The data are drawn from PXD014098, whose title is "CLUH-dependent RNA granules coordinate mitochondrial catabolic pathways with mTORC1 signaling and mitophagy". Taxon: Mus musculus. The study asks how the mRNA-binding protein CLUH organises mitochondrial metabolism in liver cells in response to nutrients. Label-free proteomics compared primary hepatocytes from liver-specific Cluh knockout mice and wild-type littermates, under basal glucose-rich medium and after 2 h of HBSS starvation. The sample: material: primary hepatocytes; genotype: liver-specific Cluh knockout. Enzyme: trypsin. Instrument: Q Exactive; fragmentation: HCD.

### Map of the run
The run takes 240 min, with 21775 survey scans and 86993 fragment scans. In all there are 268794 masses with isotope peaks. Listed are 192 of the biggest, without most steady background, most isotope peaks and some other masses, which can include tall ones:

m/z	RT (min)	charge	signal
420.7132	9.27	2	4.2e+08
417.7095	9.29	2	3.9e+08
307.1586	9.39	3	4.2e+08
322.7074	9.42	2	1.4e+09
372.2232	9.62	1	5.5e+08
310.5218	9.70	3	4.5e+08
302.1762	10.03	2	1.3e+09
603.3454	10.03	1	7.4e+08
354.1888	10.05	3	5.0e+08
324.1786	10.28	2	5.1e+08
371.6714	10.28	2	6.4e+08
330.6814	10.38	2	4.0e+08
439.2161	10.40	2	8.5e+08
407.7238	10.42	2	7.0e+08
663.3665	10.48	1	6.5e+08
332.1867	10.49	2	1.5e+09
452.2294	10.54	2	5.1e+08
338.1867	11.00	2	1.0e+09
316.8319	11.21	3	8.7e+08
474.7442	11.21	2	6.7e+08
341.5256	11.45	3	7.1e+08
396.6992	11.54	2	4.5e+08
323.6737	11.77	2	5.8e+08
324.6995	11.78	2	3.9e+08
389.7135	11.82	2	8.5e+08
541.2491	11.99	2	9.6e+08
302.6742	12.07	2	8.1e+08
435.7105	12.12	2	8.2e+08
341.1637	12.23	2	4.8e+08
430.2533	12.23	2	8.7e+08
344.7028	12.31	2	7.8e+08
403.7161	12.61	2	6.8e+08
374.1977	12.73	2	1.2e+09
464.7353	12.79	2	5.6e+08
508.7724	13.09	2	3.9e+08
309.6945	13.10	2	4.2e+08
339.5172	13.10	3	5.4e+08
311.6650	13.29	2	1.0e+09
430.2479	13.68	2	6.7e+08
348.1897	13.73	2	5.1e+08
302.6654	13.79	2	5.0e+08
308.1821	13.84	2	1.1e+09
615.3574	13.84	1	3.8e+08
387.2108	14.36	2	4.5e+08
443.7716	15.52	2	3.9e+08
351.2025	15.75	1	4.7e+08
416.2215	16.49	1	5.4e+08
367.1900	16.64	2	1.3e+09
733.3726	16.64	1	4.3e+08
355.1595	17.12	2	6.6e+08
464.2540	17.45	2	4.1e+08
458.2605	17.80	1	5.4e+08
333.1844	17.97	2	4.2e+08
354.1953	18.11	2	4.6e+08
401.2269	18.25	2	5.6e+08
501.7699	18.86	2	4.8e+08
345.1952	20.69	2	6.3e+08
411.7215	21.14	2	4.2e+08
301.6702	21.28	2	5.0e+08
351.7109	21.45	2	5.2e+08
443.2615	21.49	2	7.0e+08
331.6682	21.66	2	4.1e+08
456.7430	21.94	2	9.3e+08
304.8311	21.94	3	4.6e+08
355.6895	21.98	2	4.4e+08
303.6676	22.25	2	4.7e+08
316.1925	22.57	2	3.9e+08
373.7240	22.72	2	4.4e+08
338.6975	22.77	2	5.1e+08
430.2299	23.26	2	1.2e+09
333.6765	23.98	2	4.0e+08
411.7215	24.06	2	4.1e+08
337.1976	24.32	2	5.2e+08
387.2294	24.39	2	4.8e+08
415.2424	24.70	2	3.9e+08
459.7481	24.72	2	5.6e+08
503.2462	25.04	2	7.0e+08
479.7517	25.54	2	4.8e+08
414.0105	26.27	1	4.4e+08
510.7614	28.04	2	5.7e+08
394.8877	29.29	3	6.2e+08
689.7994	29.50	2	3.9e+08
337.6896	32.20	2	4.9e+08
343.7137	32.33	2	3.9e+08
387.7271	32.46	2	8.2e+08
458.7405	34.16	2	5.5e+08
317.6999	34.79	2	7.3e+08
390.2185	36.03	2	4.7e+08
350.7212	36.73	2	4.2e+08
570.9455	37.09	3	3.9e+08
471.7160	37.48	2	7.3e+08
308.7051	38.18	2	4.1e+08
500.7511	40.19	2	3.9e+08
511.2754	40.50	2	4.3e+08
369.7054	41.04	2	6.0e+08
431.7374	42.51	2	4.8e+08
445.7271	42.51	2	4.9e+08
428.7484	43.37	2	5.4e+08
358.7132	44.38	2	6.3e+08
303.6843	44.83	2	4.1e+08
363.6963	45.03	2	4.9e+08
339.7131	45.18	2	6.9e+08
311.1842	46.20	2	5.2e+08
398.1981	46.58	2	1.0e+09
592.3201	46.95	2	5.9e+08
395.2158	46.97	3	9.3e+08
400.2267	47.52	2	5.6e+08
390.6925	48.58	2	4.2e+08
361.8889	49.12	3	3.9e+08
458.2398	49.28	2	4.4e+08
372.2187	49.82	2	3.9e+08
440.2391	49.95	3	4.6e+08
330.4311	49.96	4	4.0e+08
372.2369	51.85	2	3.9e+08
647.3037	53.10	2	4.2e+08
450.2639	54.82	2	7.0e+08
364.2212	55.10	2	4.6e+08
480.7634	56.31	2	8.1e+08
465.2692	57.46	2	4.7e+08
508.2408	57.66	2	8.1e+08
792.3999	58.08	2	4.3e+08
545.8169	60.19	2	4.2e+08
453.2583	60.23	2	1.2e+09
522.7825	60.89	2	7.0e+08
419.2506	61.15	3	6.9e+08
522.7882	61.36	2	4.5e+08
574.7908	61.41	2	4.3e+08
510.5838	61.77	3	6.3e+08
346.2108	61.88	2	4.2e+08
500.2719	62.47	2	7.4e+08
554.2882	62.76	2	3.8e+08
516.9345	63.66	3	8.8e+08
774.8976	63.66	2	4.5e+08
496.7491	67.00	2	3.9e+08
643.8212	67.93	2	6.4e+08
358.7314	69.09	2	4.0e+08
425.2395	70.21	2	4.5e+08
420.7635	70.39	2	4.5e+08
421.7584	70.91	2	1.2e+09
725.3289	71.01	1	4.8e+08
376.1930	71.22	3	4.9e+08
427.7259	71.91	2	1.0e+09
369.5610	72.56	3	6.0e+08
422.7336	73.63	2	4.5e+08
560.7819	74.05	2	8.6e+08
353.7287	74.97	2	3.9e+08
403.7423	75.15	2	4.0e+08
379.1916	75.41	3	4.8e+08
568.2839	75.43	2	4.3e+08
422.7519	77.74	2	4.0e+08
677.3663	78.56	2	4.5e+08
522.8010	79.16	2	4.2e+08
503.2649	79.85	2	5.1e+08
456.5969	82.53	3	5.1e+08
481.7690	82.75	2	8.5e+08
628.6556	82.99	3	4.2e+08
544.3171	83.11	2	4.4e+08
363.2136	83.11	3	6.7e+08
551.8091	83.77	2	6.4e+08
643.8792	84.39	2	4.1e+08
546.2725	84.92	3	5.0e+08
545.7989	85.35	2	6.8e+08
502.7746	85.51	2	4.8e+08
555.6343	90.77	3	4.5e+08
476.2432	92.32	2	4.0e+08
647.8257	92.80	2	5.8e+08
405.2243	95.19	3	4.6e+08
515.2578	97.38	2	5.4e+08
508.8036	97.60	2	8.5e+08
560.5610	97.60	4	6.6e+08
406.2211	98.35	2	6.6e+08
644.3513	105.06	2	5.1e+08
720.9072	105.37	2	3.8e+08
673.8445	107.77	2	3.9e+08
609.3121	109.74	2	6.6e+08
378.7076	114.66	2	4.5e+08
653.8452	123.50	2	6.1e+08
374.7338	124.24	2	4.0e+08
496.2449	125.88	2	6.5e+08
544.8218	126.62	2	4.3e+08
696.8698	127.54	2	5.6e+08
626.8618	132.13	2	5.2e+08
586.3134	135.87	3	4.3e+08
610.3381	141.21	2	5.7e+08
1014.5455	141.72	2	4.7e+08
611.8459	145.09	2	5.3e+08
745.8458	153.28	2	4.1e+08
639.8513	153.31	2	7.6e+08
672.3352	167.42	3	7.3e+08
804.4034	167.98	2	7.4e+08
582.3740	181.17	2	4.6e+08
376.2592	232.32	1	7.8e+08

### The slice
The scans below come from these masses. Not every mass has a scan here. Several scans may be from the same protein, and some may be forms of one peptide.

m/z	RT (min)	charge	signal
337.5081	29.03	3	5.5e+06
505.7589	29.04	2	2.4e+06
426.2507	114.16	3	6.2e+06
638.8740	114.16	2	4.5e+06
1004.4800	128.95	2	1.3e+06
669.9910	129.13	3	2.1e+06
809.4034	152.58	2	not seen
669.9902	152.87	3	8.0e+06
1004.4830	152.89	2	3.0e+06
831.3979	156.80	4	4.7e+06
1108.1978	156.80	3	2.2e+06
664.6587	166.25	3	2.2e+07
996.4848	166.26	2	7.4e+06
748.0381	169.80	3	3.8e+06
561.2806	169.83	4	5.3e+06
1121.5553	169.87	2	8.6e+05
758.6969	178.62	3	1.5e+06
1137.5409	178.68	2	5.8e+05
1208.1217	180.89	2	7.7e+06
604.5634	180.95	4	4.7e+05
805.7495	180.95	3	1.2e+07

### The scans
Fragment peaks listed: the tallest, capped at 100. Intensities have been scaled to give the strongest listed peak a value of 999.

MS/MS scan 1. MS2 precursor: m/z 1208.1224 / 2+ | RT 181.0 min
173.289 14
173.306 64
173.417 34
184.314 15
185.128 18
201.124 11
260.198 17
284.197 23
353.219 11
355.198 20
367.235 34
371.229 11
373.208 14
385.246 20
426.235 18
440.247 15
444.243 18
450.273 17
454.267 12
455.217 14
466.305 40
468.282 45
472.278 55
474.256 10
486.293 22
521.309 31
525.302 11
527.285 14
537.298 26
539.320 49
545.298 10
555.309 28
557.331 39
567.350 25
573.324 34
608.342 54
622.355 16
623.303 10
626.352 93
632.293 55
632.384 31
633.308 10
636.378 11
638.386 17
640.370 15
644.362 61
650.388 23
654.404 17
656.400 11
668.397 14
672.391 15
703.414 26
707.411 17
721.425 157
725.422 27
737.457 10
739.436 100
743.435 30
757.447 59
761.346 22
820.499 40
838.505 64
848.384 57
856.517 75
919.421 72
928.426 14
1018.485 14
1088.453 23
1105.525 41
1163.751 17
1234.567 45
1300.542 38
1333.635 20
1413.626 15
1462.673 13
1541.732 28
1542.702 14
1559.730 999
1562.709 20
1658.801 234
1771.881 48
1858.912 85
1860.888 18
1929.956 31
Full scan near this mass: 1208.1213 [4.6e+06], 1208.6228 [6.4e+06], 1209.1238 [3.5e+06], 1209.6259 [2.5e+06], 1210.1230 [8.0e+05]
Putative peptide: AIVTTASLVPEVESVASEC[+57.0215]PDLK (firm, 99%)
Protein: Acyl-coenzyme A synthetase ACSM1, mitochondrial (Acsm1, Q91VA0)
Peak assignments:
185.13 → b2
201.12 → internal VT
260.20 → y2
284.20 → b3
367.24 → b4-H2O
371.23 → internal ASLV
373.21 → internal VTTA
385.25 → b4
454.27 → y4-H2O
455.22 → internal PEVE
468.28 → b5-H2O
472.28 → y4
486.29 → b5
539.32 → b6-H2O
557.33 → b6
626.35 → b7-H2O
644.36 → b7
739.44 → b8-H2O
757.45 → b8
761.35 → y6
838.51 → b9-H2O
848.38 → y7
856.52 → b9
919.42 → y8
1018.49 → y9
1105.53 → y10
1234.57 → y11
1333.64 → y12
1462.67 → y13
1541.73 → y14-H2O
1542.70 → y14-NH3
1559.73 → y14
1658.80 → y15
1771.88 → y16
1858.91 → y17
1929.96 → y18

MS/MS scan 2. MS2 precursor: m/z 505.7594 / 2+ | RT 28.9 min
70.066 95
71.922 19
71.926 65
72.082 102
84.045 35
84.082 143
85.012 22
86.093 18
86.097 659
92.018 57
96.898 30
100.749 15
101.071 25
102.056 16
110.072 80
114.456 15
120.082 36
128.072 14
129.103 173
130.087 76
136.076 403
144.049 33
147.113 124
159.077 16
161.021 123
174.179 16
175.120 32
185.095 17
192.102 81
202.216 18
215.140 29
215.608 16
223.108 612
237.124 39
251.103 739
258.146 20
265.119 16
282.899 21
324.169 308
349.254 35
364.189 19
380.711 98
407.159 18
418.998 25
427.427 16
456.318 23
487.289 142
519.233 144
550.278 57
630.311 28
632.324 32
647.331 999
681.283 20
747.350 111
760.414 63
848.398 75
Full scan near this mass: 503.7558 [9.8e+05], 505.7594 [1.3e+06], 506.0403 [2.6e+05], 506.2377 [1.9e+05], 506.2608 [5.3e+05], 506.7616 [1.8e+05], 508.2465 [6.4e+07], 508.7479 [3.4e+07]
Putative peptide: SYIPSC[+57.0215]RK (good, 95%)
Protein: Acyl-coenzyme A synthetase ACSM1, mitochondrial (Acsm1, Q91VA0)
Peak assignments:
70.07 → imm P
84.08 → imm K-NH3
86.10 → imm L/I
129.10 → y1-H2O
130.09 → y1-NH3
136.08 → imm Y
147.11 → y1
185.10 → internal PS
223.11 → a2
251.10 → b2
324.17 → y5++
364.19 → b3
380.71 → y6++
550.28 → y4
647.33 → y5
760.41 → y6

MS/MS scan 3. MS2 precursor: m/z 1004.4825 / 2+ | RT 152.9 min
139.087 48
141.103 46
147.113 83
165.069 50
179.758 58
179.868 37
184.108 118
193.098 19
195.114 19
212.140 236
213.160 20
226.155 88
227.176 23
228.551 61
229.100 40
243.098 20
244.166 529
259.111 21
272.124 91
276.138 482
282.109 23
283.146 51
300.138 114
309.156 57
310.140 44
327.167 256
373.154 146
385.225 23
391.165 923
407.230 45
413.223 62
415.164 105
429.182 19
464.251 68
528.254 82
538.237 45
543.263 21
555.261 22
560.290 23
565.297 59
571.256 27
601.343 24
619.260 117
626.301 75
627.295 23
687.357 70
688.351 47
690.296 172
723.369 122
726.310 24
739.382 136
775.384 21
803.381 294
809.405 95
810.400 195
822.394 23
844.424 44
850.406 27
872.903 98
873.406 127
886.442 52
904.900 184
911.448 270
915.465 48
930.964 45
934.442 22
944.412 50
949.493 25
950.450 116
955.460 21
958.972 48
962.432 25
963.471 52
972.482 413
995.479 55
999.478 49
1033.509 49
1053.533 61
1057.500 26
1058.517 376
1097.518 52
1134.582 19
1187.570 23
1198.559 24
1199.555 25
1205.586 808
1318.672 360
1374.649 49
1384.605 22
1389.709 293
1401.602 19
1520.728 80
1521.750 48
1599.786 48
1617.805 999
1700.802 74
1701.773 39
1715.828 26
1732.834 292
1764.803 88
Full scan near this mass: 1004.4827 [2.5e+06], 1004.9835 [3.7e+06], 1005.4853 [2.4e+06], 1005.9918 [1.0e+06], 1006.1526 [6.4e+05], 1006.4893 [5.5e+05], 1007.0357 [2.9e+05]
Putative peptide: M[+15.9949]KDPMAIFFTSGTTGYPK (firm, 99%)
Protein: Acyl-coenzyme A synthetase ACSM1, mitochondrial (Acsm1, Q91VA0)
Peak assignments:
147.11 → y1
212.14 → b2-CH4SO
226.16 → y2-H2O
229.10 → internal PM
244.17 → y2
259.11 → b2-NH3
276.14 → b2
300.14 → internal PMA
327.17 → b3-CH4SO
373.15 → b3-H2O
391.17 → b3
407.23 → y3
413.22 → internal PMAI
415.16 → internal DPMA
464.25 → y4
555.26 → b5-CH4SO
560.29 → internal PMAIF
565.30 → y5
619.26 → b5
626.30 → b6-CH4SO
690.30 → b6
723.37 → y7
739.38 → b7-CH4SO
775.38 → a7
803.38 → b7
809.41 → y15++
810.40 → y8
911.45 → y9
930.96 → y17++
950.45 → b8
972.48 → parent-CH4SO++
995.48 → parent-H2O++
1058.52 → y10
1097.52 → b9
1187.57 → y11-H2O
1198.56 → b10
1199.56 → b10 isotope
1205.59 → y11
1318.67 → y12
1389.71 → y13
1599.79 → y15-H2O
1617.81 → y15
1700.80 → b16-CH4SO
1732.83 → y16
1764.80 → b16

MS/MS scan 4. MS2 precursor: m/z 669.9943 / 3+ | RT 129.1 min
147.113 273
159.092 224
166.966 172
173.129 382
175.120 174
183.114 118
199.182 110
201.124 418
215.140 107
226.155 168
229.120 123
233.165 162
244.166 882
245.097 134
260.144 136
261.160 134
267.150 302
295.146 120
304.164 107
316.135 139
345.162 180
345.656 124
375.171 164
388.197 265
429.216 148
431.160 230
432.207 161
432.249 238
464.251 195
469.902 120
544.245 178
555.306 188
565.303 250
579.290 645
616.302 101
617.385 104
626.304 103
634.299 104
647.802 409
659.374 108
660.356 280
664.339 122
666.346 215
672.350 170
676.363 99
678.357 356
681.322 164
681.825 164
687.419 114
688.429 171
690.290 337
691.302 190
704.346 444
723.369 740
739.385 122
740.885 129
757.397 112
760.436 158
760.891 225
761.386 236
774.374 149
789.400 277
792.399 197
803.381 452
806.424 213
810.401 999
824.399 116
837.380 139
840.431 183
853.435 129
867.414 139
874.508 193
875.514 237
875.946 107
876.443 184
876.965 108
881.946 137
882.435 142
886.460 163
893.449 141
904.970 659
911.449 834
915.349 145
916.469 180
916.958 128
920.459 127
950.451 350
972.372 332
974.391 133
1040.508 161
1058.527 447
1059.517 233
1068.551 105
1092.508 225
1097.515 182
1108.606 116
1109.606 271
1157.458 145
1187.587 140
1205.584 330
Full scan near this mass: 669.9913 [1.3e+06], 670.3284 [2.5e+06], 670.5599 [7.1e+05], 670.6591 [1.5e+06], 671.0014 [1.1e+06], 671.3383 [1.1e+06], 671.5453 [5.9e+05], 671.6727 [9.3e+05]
The same neutral mass as scan 3, at another charge, but 24 min earlier. A modification may sit on another residue here, which would move the fragments between the two sites. Shared peaks include scan 3's y2, y4, y5, y7, y8, y9, y10 and y11.
Putative peptide: MKDPM[+15.9949]AIFFTSGTTGYPK (good, 90%)
Protein: Acyl-coenzyme A synthetase ACSM1, mitochondrial (Acsm1, Q91VA0)
Peak assignments:
147.11 → y1
226.16 → y2-H2O
244.17 → y2
260.14 → b2
316.14 → internal PM[+15.9949]A
375.17 → b3
429.22 → internal PM[+15.9949]AI
431.16 → internal DPM[+15.9949]A
464.25 → y4
565.30 → y5
634.30 → b11-H2O++
666.35 → y6
690.29 → b6
723.37 → y7
739.39 → b7-CH4SO
803.38 → b7
810.40 → y8
911.45 → y9
950.45 → b8
1040.51 → y10-H2O
1058.53 → y10
1097.52 → b9
1205.58 → y11

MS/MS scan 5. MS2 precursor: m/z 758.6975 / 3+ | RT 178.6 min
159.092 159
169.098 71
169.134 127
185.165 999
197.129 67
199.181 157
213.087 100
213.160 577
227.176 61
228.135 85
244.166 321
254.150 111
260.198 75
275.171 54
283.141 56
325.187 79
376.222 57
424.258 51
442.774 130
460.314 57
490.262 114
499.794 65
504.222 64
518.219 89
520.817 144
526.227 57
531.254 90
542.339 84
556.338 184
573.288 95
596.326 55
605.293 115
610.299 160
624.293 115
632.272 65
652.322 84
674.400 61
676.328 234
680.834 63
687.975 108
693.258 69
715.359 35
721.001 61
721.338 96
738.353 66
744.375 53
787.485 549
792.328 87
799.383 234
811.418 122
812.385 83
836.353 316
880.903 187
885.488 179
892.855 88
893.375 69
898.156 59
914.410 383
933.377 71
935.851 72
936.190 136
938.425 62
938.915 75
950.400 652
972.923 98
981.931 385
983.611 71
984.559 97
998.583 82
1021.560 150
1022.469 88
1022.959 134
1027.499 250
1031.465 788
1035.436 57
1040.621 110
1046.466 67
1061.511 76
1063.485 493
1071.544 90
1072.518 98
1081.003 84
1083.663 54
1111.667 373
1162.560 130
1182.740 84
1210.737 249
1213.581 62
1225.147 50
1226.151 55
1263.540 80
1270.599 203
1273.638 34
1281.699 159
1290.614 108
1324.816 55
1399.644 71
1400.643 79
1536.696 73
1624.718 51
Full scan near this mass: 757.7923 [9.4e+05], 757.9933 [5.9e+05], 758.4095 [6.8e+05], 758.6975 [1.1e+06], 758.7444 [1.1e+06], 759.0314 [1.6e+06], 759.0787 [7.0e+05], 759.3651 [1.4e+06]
Putative peptide: unknown

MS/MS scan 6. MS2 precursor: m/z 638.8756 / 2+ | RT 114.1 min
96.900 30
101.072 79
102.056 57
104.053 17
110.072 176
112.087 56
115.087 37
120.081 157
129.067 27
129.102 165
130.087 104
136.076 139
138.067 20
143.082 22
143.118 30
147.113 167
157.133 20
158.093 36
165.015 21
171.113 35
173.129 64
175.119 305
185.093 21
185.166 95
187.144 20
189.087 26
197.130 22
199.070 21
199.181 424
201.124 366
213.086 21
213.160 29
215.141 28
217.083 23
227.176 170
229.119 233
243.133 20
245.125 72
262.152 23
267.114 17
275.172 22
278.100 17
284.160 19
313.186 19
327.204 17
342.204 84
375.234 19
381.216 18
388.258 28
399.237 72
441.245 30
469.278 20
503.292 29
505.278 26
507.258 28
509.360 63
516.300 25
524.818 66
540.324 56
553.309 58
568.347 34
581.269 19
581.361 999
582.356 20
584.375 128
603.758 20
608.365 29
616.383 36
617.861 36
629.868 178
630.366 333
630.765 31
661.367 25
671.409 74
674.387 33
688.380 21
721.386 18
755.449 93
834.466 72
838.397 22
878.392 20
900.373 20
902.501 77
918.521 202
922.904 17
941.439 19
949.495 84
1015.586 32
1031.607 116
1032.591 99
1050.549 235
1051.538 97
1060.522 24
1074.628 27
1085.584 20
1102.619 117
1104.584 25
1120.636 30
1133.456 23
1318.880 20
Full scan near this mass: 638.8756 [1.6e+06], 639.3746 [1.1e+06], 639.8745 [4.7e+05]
Putative peptide: DILYRIQISR (firm, 99%)
Protein: Acyl-coenzyme A synthetase ACSM1, mitochondrial (Acsm1, Q91VA0)
Peak assignments:
101.07 → imm Q
112.09 → imm R-NH3
136.08 → imm Y
158.09 → y1-NH3
175.12 → y1
199.18 → internal IL-CO
201.12 → a2
227.18 → internal IL
229.12 → b2
245.13 → y2-NH3
262.15 → y2
342.20 → b3
375.23 → y3
503.29 → y4
516.30 → y8-NH3++
524.82 → y8++
581.36 → y9++
616.38 → y5
629.87 → parent-H2O++
630.37 → parent-NH3++
661.37 → b5
755.45 → y6-NH3
902.50 → b7
918.52 → y7-NH3
1015.59 → b8
1031.61 → y8-NH3
1074.63 → a9
1085.58 → b9-NH3
1102.62 → b9

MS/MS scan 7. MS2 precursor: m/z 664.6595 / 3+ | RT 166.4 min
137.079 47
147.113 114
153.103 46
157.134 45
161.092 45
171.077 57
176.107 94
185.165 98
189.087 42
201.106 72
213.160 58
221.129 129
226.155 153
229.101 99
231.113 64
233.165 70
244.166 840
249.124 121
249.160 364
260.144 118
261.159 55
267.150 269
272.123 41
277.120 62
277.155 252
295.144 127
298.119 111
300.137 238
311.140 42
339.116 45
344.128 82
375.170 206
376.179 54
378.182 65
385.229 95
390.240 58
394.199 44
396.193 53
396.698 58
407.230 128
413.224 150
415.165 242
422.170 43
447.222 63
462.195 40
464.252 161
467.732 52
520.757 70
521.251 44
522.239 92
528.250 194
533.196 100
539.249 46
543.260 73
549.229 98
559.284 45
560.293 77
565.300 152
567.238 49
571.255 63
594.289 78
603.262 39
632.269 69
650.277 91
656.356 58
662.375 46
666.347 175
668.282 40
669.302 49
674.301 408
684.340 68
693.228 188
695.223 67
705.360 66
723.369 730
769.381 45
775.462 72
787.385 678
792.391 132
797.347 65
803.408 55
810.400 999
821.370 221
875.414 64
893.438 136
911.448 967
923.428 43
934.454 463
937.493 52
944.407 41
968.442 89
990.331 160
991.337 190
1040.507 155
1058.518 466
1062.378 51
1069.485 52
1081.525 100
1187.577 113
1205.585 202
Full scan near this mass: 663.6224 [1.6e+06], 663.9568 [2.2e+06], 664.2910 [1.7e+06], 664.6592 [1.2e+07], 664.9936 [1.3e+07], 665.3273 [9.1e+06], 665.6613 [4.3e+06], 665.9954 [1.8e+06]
Against scan 3, the neutral mass is about 15.99 Da lighter. Shared peaks include that scan's y3, y4, y5, y7, y8, y9, y10 and y11. Moved by the same mass: scan 3's b2 to 260.14, b3 to 375.17, b5 to 603.26, b6 to 674.30, b7 to 787.39.
Putative peptide: MKDPMAIFFTSGTTGYPK (firm, 99%)
Protein: Acyl-coenzyme A synthetase ACSM1, mitochondrial (Acsm1, Q91VA0)
Peak assignments:
147.11 → y1
161.09 → internal TS-CO
171.08 → internal TS-H2O
189.09 → internal TS
201.11 → internal PM-CO
221.13 → internal FT-CO
226.16 → y2-H2O
229.10 → internal PM
231.11 → internal FT-H2O
233.17 → internal IF-CO
244.17 → y2
249.12 → internal FT
260.14 → b2
261.16 → internal IF
267.15 → internal FF-CO
295.14 → internal FF
300.14 → internal PMA
344.13 → internal DPM
375.17 → b3
378.18 → internal FFT-H2O
394.20 → b7++
396.19 → internal FFT
396.70 → y8-H2O++
407.23 → y3
413.22 → internal PMAI
415.17 → internal DPMA
447.22 → y4-NH3
464.25 → y4
467.73 → b8++
520.76 → y10-H2O++
521.25 → y10-NH3++
560.29 → internal PMAIF
565.30 → y5
594.29 → y11-H2O++
603.26 → b5
666.35 → y6
674.30 → b6
705.36 → y7-H2O
723.37 → y7
769.38 → b7-H2O
787.39 → b7
792.39 → y8-H2O
810.40 → y8
893.44 → y9-H2O
911.45 → y9
923.43 → b17++
934.45 → b8
1040.51 → y10-H2O
1058.52 → y10
1081.53 → b9
1187.58 → y11-H2O
1205.59 → y11

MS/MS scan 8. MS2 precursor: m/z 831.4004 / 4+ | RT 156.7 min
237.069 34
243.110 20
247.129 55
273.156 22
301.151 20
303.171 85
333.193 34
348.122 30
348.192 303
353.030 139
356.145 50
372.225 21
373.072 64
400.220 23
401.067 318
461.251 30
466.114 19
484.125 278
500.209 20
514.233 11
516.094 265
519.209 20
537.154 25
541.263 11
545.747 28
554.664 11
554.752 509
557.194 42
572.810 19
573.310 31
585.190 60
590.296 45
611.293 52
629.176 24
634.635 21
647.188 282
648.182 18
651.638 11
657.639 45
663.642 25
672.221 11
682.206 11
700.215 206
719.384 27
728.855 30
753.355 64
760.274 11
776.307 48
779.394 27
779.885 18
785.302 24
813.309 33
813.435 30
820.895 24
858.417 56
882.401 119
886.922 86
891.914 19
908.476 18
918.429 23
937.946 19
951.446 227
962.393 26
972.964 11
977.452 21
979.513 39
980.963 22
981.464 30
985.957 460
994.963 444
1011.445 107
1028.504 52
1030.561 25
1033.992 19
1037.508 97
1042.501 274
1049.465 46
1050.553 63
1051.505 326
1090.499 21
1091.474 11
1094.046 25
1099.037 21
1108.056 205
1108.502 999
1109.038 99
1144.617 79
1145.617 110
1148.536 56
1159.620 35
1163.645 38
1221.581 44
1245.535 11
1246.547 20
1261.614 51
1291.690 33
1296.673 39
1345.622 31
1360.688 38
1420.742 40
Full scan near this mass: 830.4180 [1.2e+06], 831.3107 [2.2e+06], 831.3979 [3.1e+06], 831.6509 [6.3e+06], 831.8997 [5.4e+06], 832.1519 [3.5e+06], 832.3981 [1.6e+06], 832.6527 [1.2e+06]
Putative peptide: TSNLRFPTLEHC[+57.0215]TTGGESLLPEEYEQWK (firm, 99%)
Protein: Acyl-coenzyme A synthetase ACSM1, mitochondrial (Acsm1, Q91VA0)
Peak assignments:
333.19 → y2
356.15 → internal PEE
461.25 → y3
519.21 → internal PEEY
545.75 → y8-H2O++
554.75 → y8++
590.30 → y4
611.29 → y9++
634.64 → b17+++
663.64 → b18+++
719.38 → b6
728.86 → b12++
753.36 → y5
776.31 → internal PEEYEQ
820.90 → b14-H2O++
858.42 → b15++
882.40 → y6
886.92 → b16++
951.45 → b17++
985.96 → b18-H2O++
994.96 → b18++
1011.45 → y7
1030.56 → b9
1042.50 → b19-H2O++
1051.51 → b19++
1091.47 → y8-NH3
1099.04 → b20-H2O++
1108.06 → b20++
1108.50 → y8
1159.62 → b10
1221.58 → y9
1296.67 → b11
Likely also present: NQEQLAAELAEFTAK, 2+, precursor 831.92. Ions: b2 243.11, b4 500.21, y8 908.48, y9 979.51, y10 1050.55, y12 1291.69, y13 1420.74

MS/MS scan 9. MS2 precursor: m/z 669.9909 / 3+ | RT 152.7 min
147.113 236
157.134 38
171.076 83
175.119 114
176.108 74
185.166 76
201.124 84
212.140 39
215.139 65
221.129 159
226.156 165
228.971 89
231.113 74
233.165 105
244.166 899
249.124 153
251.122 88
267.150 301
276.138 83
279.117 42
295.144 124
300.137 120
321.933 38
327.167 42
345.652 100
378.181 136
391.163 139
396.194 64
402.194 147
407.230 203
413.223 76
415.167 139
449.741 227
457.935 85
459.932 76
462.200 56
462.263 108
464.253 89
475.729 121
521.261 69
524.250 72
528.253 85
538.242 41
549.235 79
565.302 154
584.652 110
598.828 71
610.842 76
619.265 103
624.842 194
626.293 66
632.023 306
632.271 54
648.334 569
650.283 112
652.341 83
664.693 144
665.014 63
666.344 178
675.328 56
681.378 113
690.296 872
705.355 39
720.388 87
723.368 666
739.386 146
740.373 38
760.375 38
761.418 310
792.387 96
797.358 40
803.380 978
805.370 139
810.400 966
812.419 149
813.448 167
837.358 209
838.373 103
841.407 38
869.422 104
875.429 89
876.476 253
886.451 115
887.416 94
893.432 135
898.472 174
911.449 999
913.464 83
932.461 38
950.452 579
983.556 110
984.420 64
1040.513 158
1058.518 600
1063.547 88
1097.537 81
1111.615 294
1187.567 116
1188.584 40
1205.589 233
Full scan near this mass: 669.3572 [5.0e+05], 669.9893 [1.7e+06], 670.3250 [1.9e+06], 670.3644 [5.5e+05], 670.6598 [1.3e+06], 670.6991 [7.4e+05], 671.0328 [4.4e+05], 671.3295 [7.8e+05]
Same neutral mass as scan 3, in a different charge state and at about the same time. Shared peaks include that scan's y3, y4, y5, y7, y8, y9, y10 and y11.
Putative peptide: M[+15.9949]KDPMAIFFTSGTTGYPK (firm, 99%)
Protein: Acyl-coenzyme A synthetase ACSM1, mitochondrial (Acsm1, Q91VA0)
Peak assignments:
147.11 → y1
212.14 → b2-CH4SO
221.13 → internal FT-CO
226.16 → y2-H2O
231.11 → internal FT-H2O
244.17 → y2
249.12 → internal FT
267.15 → internal FF-CO
276.14 → b2
295.14 → internal FF
300.14 → internal PMA
327.17 → b3-CH4SO
345.65 → b6++
378.18 → internal FFT-H2O
391.16 → b3
396.19 → internal FFT
402.19 → b7++
407.23 → y3
413.22 → internal PMAI
415.17 → internal DPMA
464.25 → y4
475.73 → b8++
565.30 → y5
619.27 → b5
648.33 → y6-H2O
666.34 → y6
690.30 → b6
705.36 → y7-H2O
723.37 → y7
739.39 → b7-CH4SO
792.39 → y8-H2O
803.38 → b7
810.40 → y8
886.45 → b8-CH4SO
893.43 → y9-H2O
911.45 → y9
950.45 → b8
1040.51 → y10-H2O
1058.52 → y10
1187.57 → y11-H2O
1205.59 → y11

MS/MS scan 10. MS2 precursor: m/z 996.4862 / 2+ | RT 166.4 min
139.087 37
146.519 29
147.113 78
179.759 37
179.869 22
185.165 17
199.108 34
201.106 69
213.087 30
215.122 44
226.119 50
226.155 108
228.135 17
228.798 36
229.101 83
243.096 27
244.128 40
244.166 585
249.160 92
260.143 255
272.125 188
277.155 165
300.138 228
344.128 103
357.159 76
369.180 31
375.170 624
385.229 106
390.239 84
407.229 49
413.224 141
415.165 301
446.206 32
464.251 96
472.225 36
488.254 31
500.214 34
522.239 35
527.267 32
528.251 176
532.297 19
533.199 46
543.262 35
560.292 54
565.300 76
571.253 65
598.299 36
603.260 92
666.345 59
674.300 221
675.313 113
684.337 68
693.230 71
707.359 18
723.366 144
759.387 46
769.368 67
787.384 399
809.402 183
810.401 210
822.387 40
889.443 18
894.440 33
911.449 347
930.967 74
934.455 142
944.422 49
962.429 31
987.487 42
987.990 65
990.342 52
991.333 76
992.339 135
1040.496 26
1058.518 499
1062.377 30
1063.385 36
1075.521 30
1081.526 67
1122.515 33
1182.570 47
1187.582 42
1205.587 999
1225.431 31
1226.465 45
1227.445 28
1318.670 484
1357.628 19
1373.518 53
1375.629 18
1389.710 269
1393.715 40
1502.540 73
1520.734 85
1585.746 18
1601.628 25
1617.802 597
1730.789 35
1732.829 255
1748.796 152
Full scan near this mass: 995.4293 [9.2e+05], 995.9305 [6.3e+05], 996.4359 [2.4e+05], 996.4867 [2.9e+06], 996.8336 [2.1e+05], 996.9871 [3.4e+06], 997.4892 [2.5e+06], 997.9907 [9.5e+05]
The same neutral mass as scan 7, in a different charge state and at about the same time. The peaks in common include scan 7's y4, y5, y6, y7, y8, y9, y10 and y11.
Putative peptide: MKDPMAIFFTSGTTGYPK (firm, 99%)
Protein: Acyl-coenzyme A synthetase ACSM1, mitochondrial (Acsm1, Q91VA0)
Peak assignments:
147.11 → y1
201.11 → internal PM-CO
213.09 → internal DP
226.16 → y2-H2O
229.10 → internal PM
244.13 → internal KD
244.17 → y2
260.14 → b2
300.14 → internal PMA
344.13 → internal DPM
357.16 → b3-H2O
375.17 → b3
407.23 → y3
413.22 → internal PMAI
415.17 → internal DPMA
464.25 → y4
472.23 → b4
560.29 → internal PMAIF
565.30 → y5
603.26 → b5
666.35 → y6
674.30 → b6
707.36 → internal PMAIFF
723.37 → y7
759.39 → a7
769.37 → b7-H2O
787.38 → b7
809.40 → y15++
810.40 → y8
911.45 → y9
930.97 → y17++
934.46 → b8
987.49 → parent-H2O++
987.99 → parent-H2O++ isotope
1058.52 → y10
1081.53 → b9
1182.57 → b10
1187.58 → y11-H2O
1205.59 → y11
1318.67 → y12
1389.71 → y13
1585.75 → b15
1617.80 → y15
1730.79 → b16-H2O
1732.83 → y16
1748.80 → b16

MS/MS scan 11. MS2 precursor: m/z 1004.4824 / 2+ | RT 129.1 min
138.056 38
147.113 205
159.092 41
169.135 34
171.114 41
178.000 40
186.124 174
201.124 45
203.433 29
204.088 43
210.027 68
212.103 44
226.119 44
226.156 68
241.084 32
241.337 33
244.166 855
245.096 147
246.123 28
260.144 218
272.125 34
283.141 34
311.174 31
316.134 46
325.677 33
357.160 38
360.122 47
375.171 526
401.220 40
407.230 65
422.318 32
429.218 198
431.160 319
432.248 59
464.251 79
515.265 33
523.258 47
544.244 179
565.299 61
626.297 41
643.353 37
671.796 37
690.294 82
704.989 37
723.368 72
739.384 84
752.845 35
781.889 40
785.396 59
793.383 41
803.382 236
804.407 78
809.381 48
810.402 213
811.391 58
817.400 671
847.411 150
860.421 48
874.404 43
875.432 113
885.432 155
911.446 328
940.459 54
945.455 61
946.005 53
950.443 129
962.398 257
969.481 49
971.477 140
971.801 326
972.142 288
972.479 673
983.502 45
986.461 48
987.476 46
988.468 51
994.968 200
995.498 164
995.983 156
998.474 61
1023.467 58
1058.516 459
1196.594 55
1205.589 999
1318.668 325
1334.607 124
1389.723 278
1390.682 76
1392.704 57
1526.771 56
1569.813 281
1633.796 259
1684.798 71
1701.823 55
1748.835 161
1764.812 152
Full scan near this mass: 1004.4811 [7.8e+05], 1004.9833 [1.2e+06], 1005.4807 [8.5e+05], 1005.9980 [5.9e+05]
The same precursor as scan 3, but 24 min earlier. A modification may sit on another residue here, which would move the fragments between the two sites. Recurring here: that scan's y5, y7, y8, y9, y10, y11, y12 and y13.
Putative peptide: MKDPM[+15.9949]AIFFTSGTTGYPK (firm, 99%)
Protein: Acyl-coenzyme A synthetase ACSM1, mitochondrial (Acsm1, Q91VA0)
Peak assignments:
147.11 → y1
226.16 → y2-H2O
244.17 → y2
245.10 → internal PM[+15.9949]
260.14 → b2
316.13 → internal PM[+15.9949]A
357.16 → b3-H2O
360.12 → internal DPM[+15.9949]
375.17 → b3
407.23 → y3
429.22 → internal PM[+15.9949]AI
431.16 → internal DPM[+15.9949]A
464.25 → y4
565.30 → y5
626.30 → b6-CH4SO
690.29 → b6
723.37 → y7
739.38 → b7-CH4SO
793.38 → y8-NH3
803.38 → b7
810.40 → y8
817.40 → y15++
911.45 → y9
950.44 → b8
972.48 → parent-CH4SO++
995.98 → parent-NH3++
1058.52 → y10
1205.59 → y11
1318.67 → y12
1389.72 → y13
1633.80 → y15
1748.84 → y16
1764.81 → b16

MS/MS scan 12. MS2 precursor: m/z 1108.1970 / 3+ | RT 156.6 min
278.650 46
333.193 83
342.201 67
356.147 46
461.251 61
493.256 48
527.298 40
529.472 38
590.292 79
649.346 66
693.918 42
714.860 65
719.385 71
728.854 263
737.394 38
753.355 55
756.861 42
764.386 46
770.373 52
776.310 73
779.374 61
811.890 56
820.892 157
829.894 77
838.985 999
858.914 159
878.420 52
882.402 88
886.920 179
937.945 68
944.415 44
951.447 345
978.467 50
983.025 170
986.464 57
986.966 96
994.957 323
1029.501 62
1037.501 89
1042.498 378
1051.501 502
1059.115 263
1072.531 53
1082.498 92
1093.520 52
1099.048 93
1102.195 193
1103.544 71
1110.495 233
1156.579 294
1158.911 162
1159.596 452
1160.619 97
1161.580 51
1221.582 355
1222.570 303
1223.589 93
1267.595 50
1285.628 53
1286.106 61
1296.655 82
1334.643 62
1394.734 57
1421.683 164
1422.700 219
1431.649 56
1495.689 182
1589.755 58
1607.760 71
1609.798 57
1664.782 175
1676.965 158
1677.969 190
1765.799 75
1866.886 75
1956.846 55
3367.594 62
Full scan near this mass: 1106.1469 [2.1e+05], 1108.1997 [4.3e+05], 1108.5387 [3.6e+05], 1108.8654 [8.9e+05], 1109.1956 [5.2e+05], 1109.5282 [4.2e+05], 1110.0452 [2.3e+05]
Same neutral mass as scan 8, at another charge and at about the same time. The peaks in common include that scan's b18++, b19++, y2, y3, y4, y5, y6 and y9.
Putative peptide: TSNLRFPTLEHC[+57.0215]TTGGESLLPEEYEQWK (firm, 98%)
Protein: Acyl-coenzyme A synthetase ACSM1, mitochondrial (Acsm1, Q91VA0)
Peak assignments:
333.19 → y2
356.15 → internal PEE
461.25 → y3
590.29 → y4
719.39 → b6
728.85 → b12++
753.36 → y5
770.37 → b13-H2O++
776.31 → internal PEEYEQ
779.37 → b13++
820.89 → b14-H2O++
829.89 → b14++
878.42 → b16-NH3++
882.40 → y6
886.92 → b16++
951.45 → b17++
986.46 → b18-NH3++
986.97 → b18-NH3++ isotope
994.96 → b18++
1042.50 → b19-H2O++
1051.50 → b19++
1082.50 → y18++
1099.05 → b20-H2O++
1102.20 → parent-H2O+++
1156.58 → b21++
1159.60 → b10
1221.58 → y9
1285.63 → b23++
1296.66 → b11
1334.64 → y10
1421.68 → y11
1431.65 → b25++
1495.69 → b26++
1589.76 → y13-H2O
1607.76 → y13
1664.78 → y14
1765.80 → y15
1866.89 → y16

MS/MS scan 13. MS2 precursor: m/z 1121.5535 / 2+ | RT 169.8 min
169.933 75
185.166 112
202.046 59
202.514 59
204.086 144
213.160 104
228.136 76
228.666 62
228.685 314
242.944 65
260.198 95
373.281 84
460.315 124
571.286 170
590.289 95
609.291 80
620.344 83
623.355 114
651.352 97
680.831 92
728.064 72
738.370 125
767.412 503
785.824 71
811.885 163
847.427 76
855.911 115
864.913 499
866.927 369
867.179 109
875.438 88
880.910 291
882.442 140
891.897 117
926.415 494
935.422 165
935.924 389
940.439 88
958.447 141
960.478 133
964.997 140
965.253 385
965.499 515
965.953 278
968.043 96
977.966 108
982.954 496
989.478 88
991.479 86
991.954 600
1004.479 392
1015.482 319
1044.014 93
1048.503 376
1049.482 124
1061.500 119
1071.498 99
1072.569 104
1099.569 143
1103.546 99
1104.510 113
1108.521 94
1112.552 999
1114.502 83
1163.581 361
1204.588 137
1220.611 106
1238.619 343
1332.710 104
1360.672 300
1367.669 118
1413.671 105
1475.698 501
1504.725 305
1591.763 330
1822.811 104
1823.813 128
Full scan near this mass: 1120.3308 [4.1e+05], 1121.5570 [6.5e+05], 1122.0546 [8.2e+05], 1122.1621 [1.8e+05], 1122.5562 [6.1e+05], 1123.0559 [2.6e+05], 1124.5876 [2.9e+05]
Putative peptide: LVVSDHSHEGWLDFC[+57.0215]SLIK (firm, 99%)
Protein: Acyl-coenzyme A synthetase ACSM1, mitochondrial (Acsm1, Q91VA0)
Peak assignments:
185.17 → a2
213.16 → b2
260.20 → y2
373.28 → y3
460.32 → y4
620.34 → y5
623.36 → a6
651.35 → b6
680.83 → b12++
738.37 → b7
767.41 → y6
811.89 → b14++
855.91 → y14-H2O++
864.91 → y14++
875.44 → b8
882.44 → y7
891.90 → b15++
926.42 → b16-H2O++
935.42 → b16++
965.95 → y16++
982.95 → b17-H2O++
991.95 → b17++
1004.48 → b9
1015.48 → y17++
1048.50 → b18++
1061.50 → b10
1112.55 → parent-H2O++
1163.58 → y9-H2O
1220.61 → y10-H2O
1238.62 → y10
1360.67 → b12
1367.67 → y11
1475.70 → b13
1504.73 → y12
1591.76 → y13

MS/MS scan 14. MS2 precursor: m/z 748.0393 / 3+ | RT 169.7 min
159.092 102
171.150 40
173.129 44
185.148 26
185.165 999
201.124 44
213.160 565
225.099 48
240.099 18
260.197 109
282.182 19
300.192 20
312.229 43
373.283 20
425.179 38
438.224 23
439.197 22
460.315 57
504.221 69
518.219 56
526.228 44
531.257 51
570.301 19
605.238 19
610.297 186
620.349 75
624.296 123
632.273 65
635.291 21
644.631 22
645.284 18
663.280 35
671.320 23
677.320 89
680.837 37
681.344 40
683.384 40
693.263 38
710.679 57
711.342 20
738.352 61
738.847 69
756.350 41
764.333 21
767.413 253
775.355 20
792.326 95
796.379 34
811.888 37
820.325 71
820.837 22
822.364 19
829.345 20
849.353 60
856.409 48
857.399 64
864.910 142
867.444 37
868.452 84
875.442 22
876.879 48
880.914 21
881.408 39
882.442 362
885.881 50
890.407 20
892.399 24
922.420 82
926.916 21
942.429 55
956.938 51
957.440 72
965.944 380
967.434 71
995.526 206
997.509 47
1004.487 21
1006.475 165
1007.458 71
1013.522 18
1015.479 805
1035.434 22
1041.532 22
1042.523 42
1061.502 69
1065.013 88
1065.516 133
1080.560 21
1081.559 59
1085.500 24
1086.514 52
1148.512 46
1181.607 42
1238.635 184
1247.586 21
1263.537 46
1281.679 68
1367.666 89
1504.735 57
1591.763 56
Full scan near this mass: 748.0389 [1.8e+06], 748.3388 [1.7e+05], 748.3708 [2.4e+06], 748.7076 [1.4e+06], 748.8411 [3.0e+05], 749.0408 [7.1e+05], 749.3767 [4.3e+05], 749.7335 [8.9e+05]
The same neutral mass as scan 13, in a different charge state and at about the same time. Shared peaks include that scan's y7, y10, y11, y12, y13, y14++, y16++ and y17++.
Putative peptide: LVVSDHSHEGWLDFC[+57.0215]SLIK (firm, 99%)
Protein: Acyl-coenzyme A synthetase ACSM1, mitochondrial (Acsm1, Q91VA0)
Peak assignments:
159.09 → imm W
173.13 → internal SL-CO
185.17 → a2
201.12 → internal SL
213.16 → b2
225.10 → internal HS
260.20 → y2
312.23 → b3
373.28 → y3
438.22 → b8++
439.20 → internal VSDH
460.32 → y4
531.26 → b10++
620.35 → y5
624.30 → b11++
677.32 → y17+++
680.84 → b12++
681.34 → b12++ isotope
738.35 → b13++
738.85 → b13++ isotope
767.41 → y6
796.38 → y13++
811.89 → b14++
856.41 → y14-NH3++
864.91 → y14++
875.44 → b8
882.44 → y7
922.42 → y15++
956.94 → y16-H2O++
957.44 → y16-NH3++
965.94 → y16++
995.53 → y8
1004.49 → b9
1006.48 → y17-H2O++
1015.48 → y17++
1061.50 → b10
1065.01 → y18++
1065.52 → y18++ isotope
1181.61 → y9
1238.64 → y10
1247.59 → b11
1367.67 → y11
1504.74 → y12
1591.76 → y13

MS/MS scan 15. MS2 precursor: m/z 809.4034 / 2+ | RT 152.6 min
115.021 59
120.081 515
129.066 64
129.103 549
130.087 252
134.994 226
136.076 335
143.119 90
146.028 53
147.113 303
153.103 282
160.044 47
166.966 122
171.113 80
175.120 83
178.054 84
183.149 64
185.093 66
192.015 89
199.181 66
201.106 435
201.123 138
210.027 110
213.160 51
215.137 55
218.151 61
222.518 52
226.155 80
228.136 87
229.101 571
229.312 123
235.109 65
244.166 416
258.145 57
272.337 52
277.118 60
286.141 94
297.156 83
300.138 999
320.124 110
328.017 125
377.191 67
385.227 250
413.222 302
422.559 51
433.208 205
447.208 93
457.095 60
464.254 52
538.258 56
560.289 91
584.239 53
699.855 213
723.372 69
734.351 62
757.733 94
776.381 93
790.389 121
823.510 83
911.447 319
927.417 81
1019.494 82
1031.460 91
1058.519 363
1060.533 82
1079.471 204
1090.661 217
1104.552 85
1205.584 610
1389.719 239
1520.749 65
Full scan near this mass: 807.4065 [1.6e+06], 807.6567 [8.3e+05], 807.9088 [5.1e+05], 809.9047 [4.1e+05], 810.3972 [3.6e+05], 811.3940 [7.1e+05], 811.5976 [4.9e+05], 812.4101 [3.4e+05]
Relative to scan 7, the neutral mass is about 374.16 Da lighter. The peaks in common include that scan's y1, y2, y4, y7, y9, y10 and y11. Moved by the same mass: that scan's b5 to 229.10 (b2 here), b6 to 300.14 (b3 here), b7 to 413.22 (b4 here), b8 to 560.29 (b5 here).
Putative peptide: PMAIFFTSGTTGYPK (firm, 99%)
Protein: Acyl-coenzyme A synthetase ACSM1, mitochondrial (Acsm1, Q91VA0)
Peak assignments:
120.08 → imm F
129.10 → y1-H2O
130.09 → y1-NH3
136.08 → imm Y
147.11 → y1
201.11 → a2
226.16 → y2-H2O
229.10 → b2
244.17 → y2
300.14 → b3
385.23 → a4
413.22 → b4
464.25 → y4
560.29 → b5
723.37 → y7
790.39 → b7-H2O
911.45 → y9
1058.52 → y10
1205.58 → y11
1520.75 → y14

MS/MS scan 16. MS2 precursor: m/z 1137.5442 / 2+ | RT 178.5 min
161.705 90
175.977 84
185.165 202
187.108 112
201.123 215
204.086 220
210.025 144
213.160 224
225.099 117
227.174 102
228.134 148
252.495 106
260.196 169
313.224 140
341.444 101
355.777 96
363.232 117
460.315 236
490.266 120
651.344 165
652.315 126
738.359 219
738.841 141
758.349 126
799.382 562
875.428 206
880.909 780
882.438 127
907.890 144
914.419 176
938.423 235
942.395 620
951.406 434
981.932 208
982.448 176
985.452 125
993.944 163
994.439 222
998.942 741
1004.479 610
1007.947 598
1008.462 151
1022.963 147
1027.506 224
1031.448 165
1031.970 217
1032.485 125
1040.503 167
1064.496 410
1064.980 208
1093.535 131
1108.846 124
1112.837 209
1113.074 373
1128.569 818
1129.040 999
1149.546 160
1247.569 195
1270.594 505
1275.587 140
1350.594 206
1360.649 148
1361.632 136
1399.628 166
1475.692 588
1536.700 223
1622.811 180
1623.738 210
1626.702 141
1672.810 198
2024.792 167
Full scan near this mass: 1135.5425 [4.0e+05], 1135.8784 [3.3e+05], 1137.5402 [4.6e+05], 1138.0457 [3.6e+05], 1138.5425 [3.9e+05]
Putative peptide: none found

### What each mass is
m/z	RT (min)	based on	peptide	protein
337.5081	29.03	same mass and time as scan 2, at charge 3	SYIPSC[+57.0215]RK	Acsm1
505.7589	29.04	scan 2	SYIPSC[+57.0215]RK	Acsm1
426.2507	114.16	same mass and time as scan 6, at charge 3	DILYRIQISR	Acsm1
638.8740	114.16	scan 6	DILYRIQISR	Acsm1
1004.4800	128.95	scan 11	MKDPM[+15.9949]AIFFTSGTTGYPK	Acsm1
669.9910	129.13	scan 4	MKDPM[+15.9949]AIFFTSGTTGYPK	Acsm1
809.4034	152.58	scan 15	PMAIFFTSGTTGYPK	Acsm1
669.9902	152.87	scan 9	M[+15.9949]KDPMAIFFTSGTTGYPK	Acsm1
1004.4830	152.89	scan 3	M[+15.9949]KDPMAIFFTSGTTGYPK	Acsm1
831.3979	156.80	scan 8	TSNLRFPTLEHC[+57.0215]TTGGESLLPEEYEQWK	Acsm1
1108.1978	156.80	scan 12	TSNLRFPTLEHC[+57.0215]TTGGESLLPEEYEQWK	Acsm1
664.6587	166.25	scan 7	MKDPMAIFFTSGTTGYPK	Acsm1
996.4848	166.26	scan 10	MKDPMAIFFTSGTTGYPK	Acsm1
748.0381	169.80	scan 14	LVVSDHSHEGWLDFC[+57.0215]SLIK	Acsm1
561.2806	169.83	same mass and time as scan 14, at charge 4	LVVSDHSHEGWLDFC[+57.0215]SLIK	Acsm1
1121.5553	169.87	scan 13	LVVSDHSHEGWLDFC[+57.0215]SLIK	Acsm1
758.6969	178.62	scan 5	unknown	-
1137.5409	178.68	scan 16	unknown	-
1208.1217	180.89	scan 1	AIVTTASLVPEVESVASEC[+57.0215]PDLK	Acsm1
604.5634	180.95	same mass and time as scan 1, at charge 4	AIVTTASLVPEVESVASEC[+57.0215]PDLK	Acsm1
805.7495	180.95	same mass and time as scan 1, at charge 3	AIVTTASLVPEVESVASEC[+57.0215]PDLK	Acsm1

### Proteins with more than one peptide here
- Scans 1, 2, 3, 4, 6, 7, 8, 9, 10, 11, 12, 13, 14 and 15: 7 peptides of Acyl-coenzyme A synthetase ACSM1, mitochondrial (Acsm1, Q91VA0). These scans cover residues 145-154, 157-179, 182-200, 213-230, 242-249 and 325-352 of its 573 residues.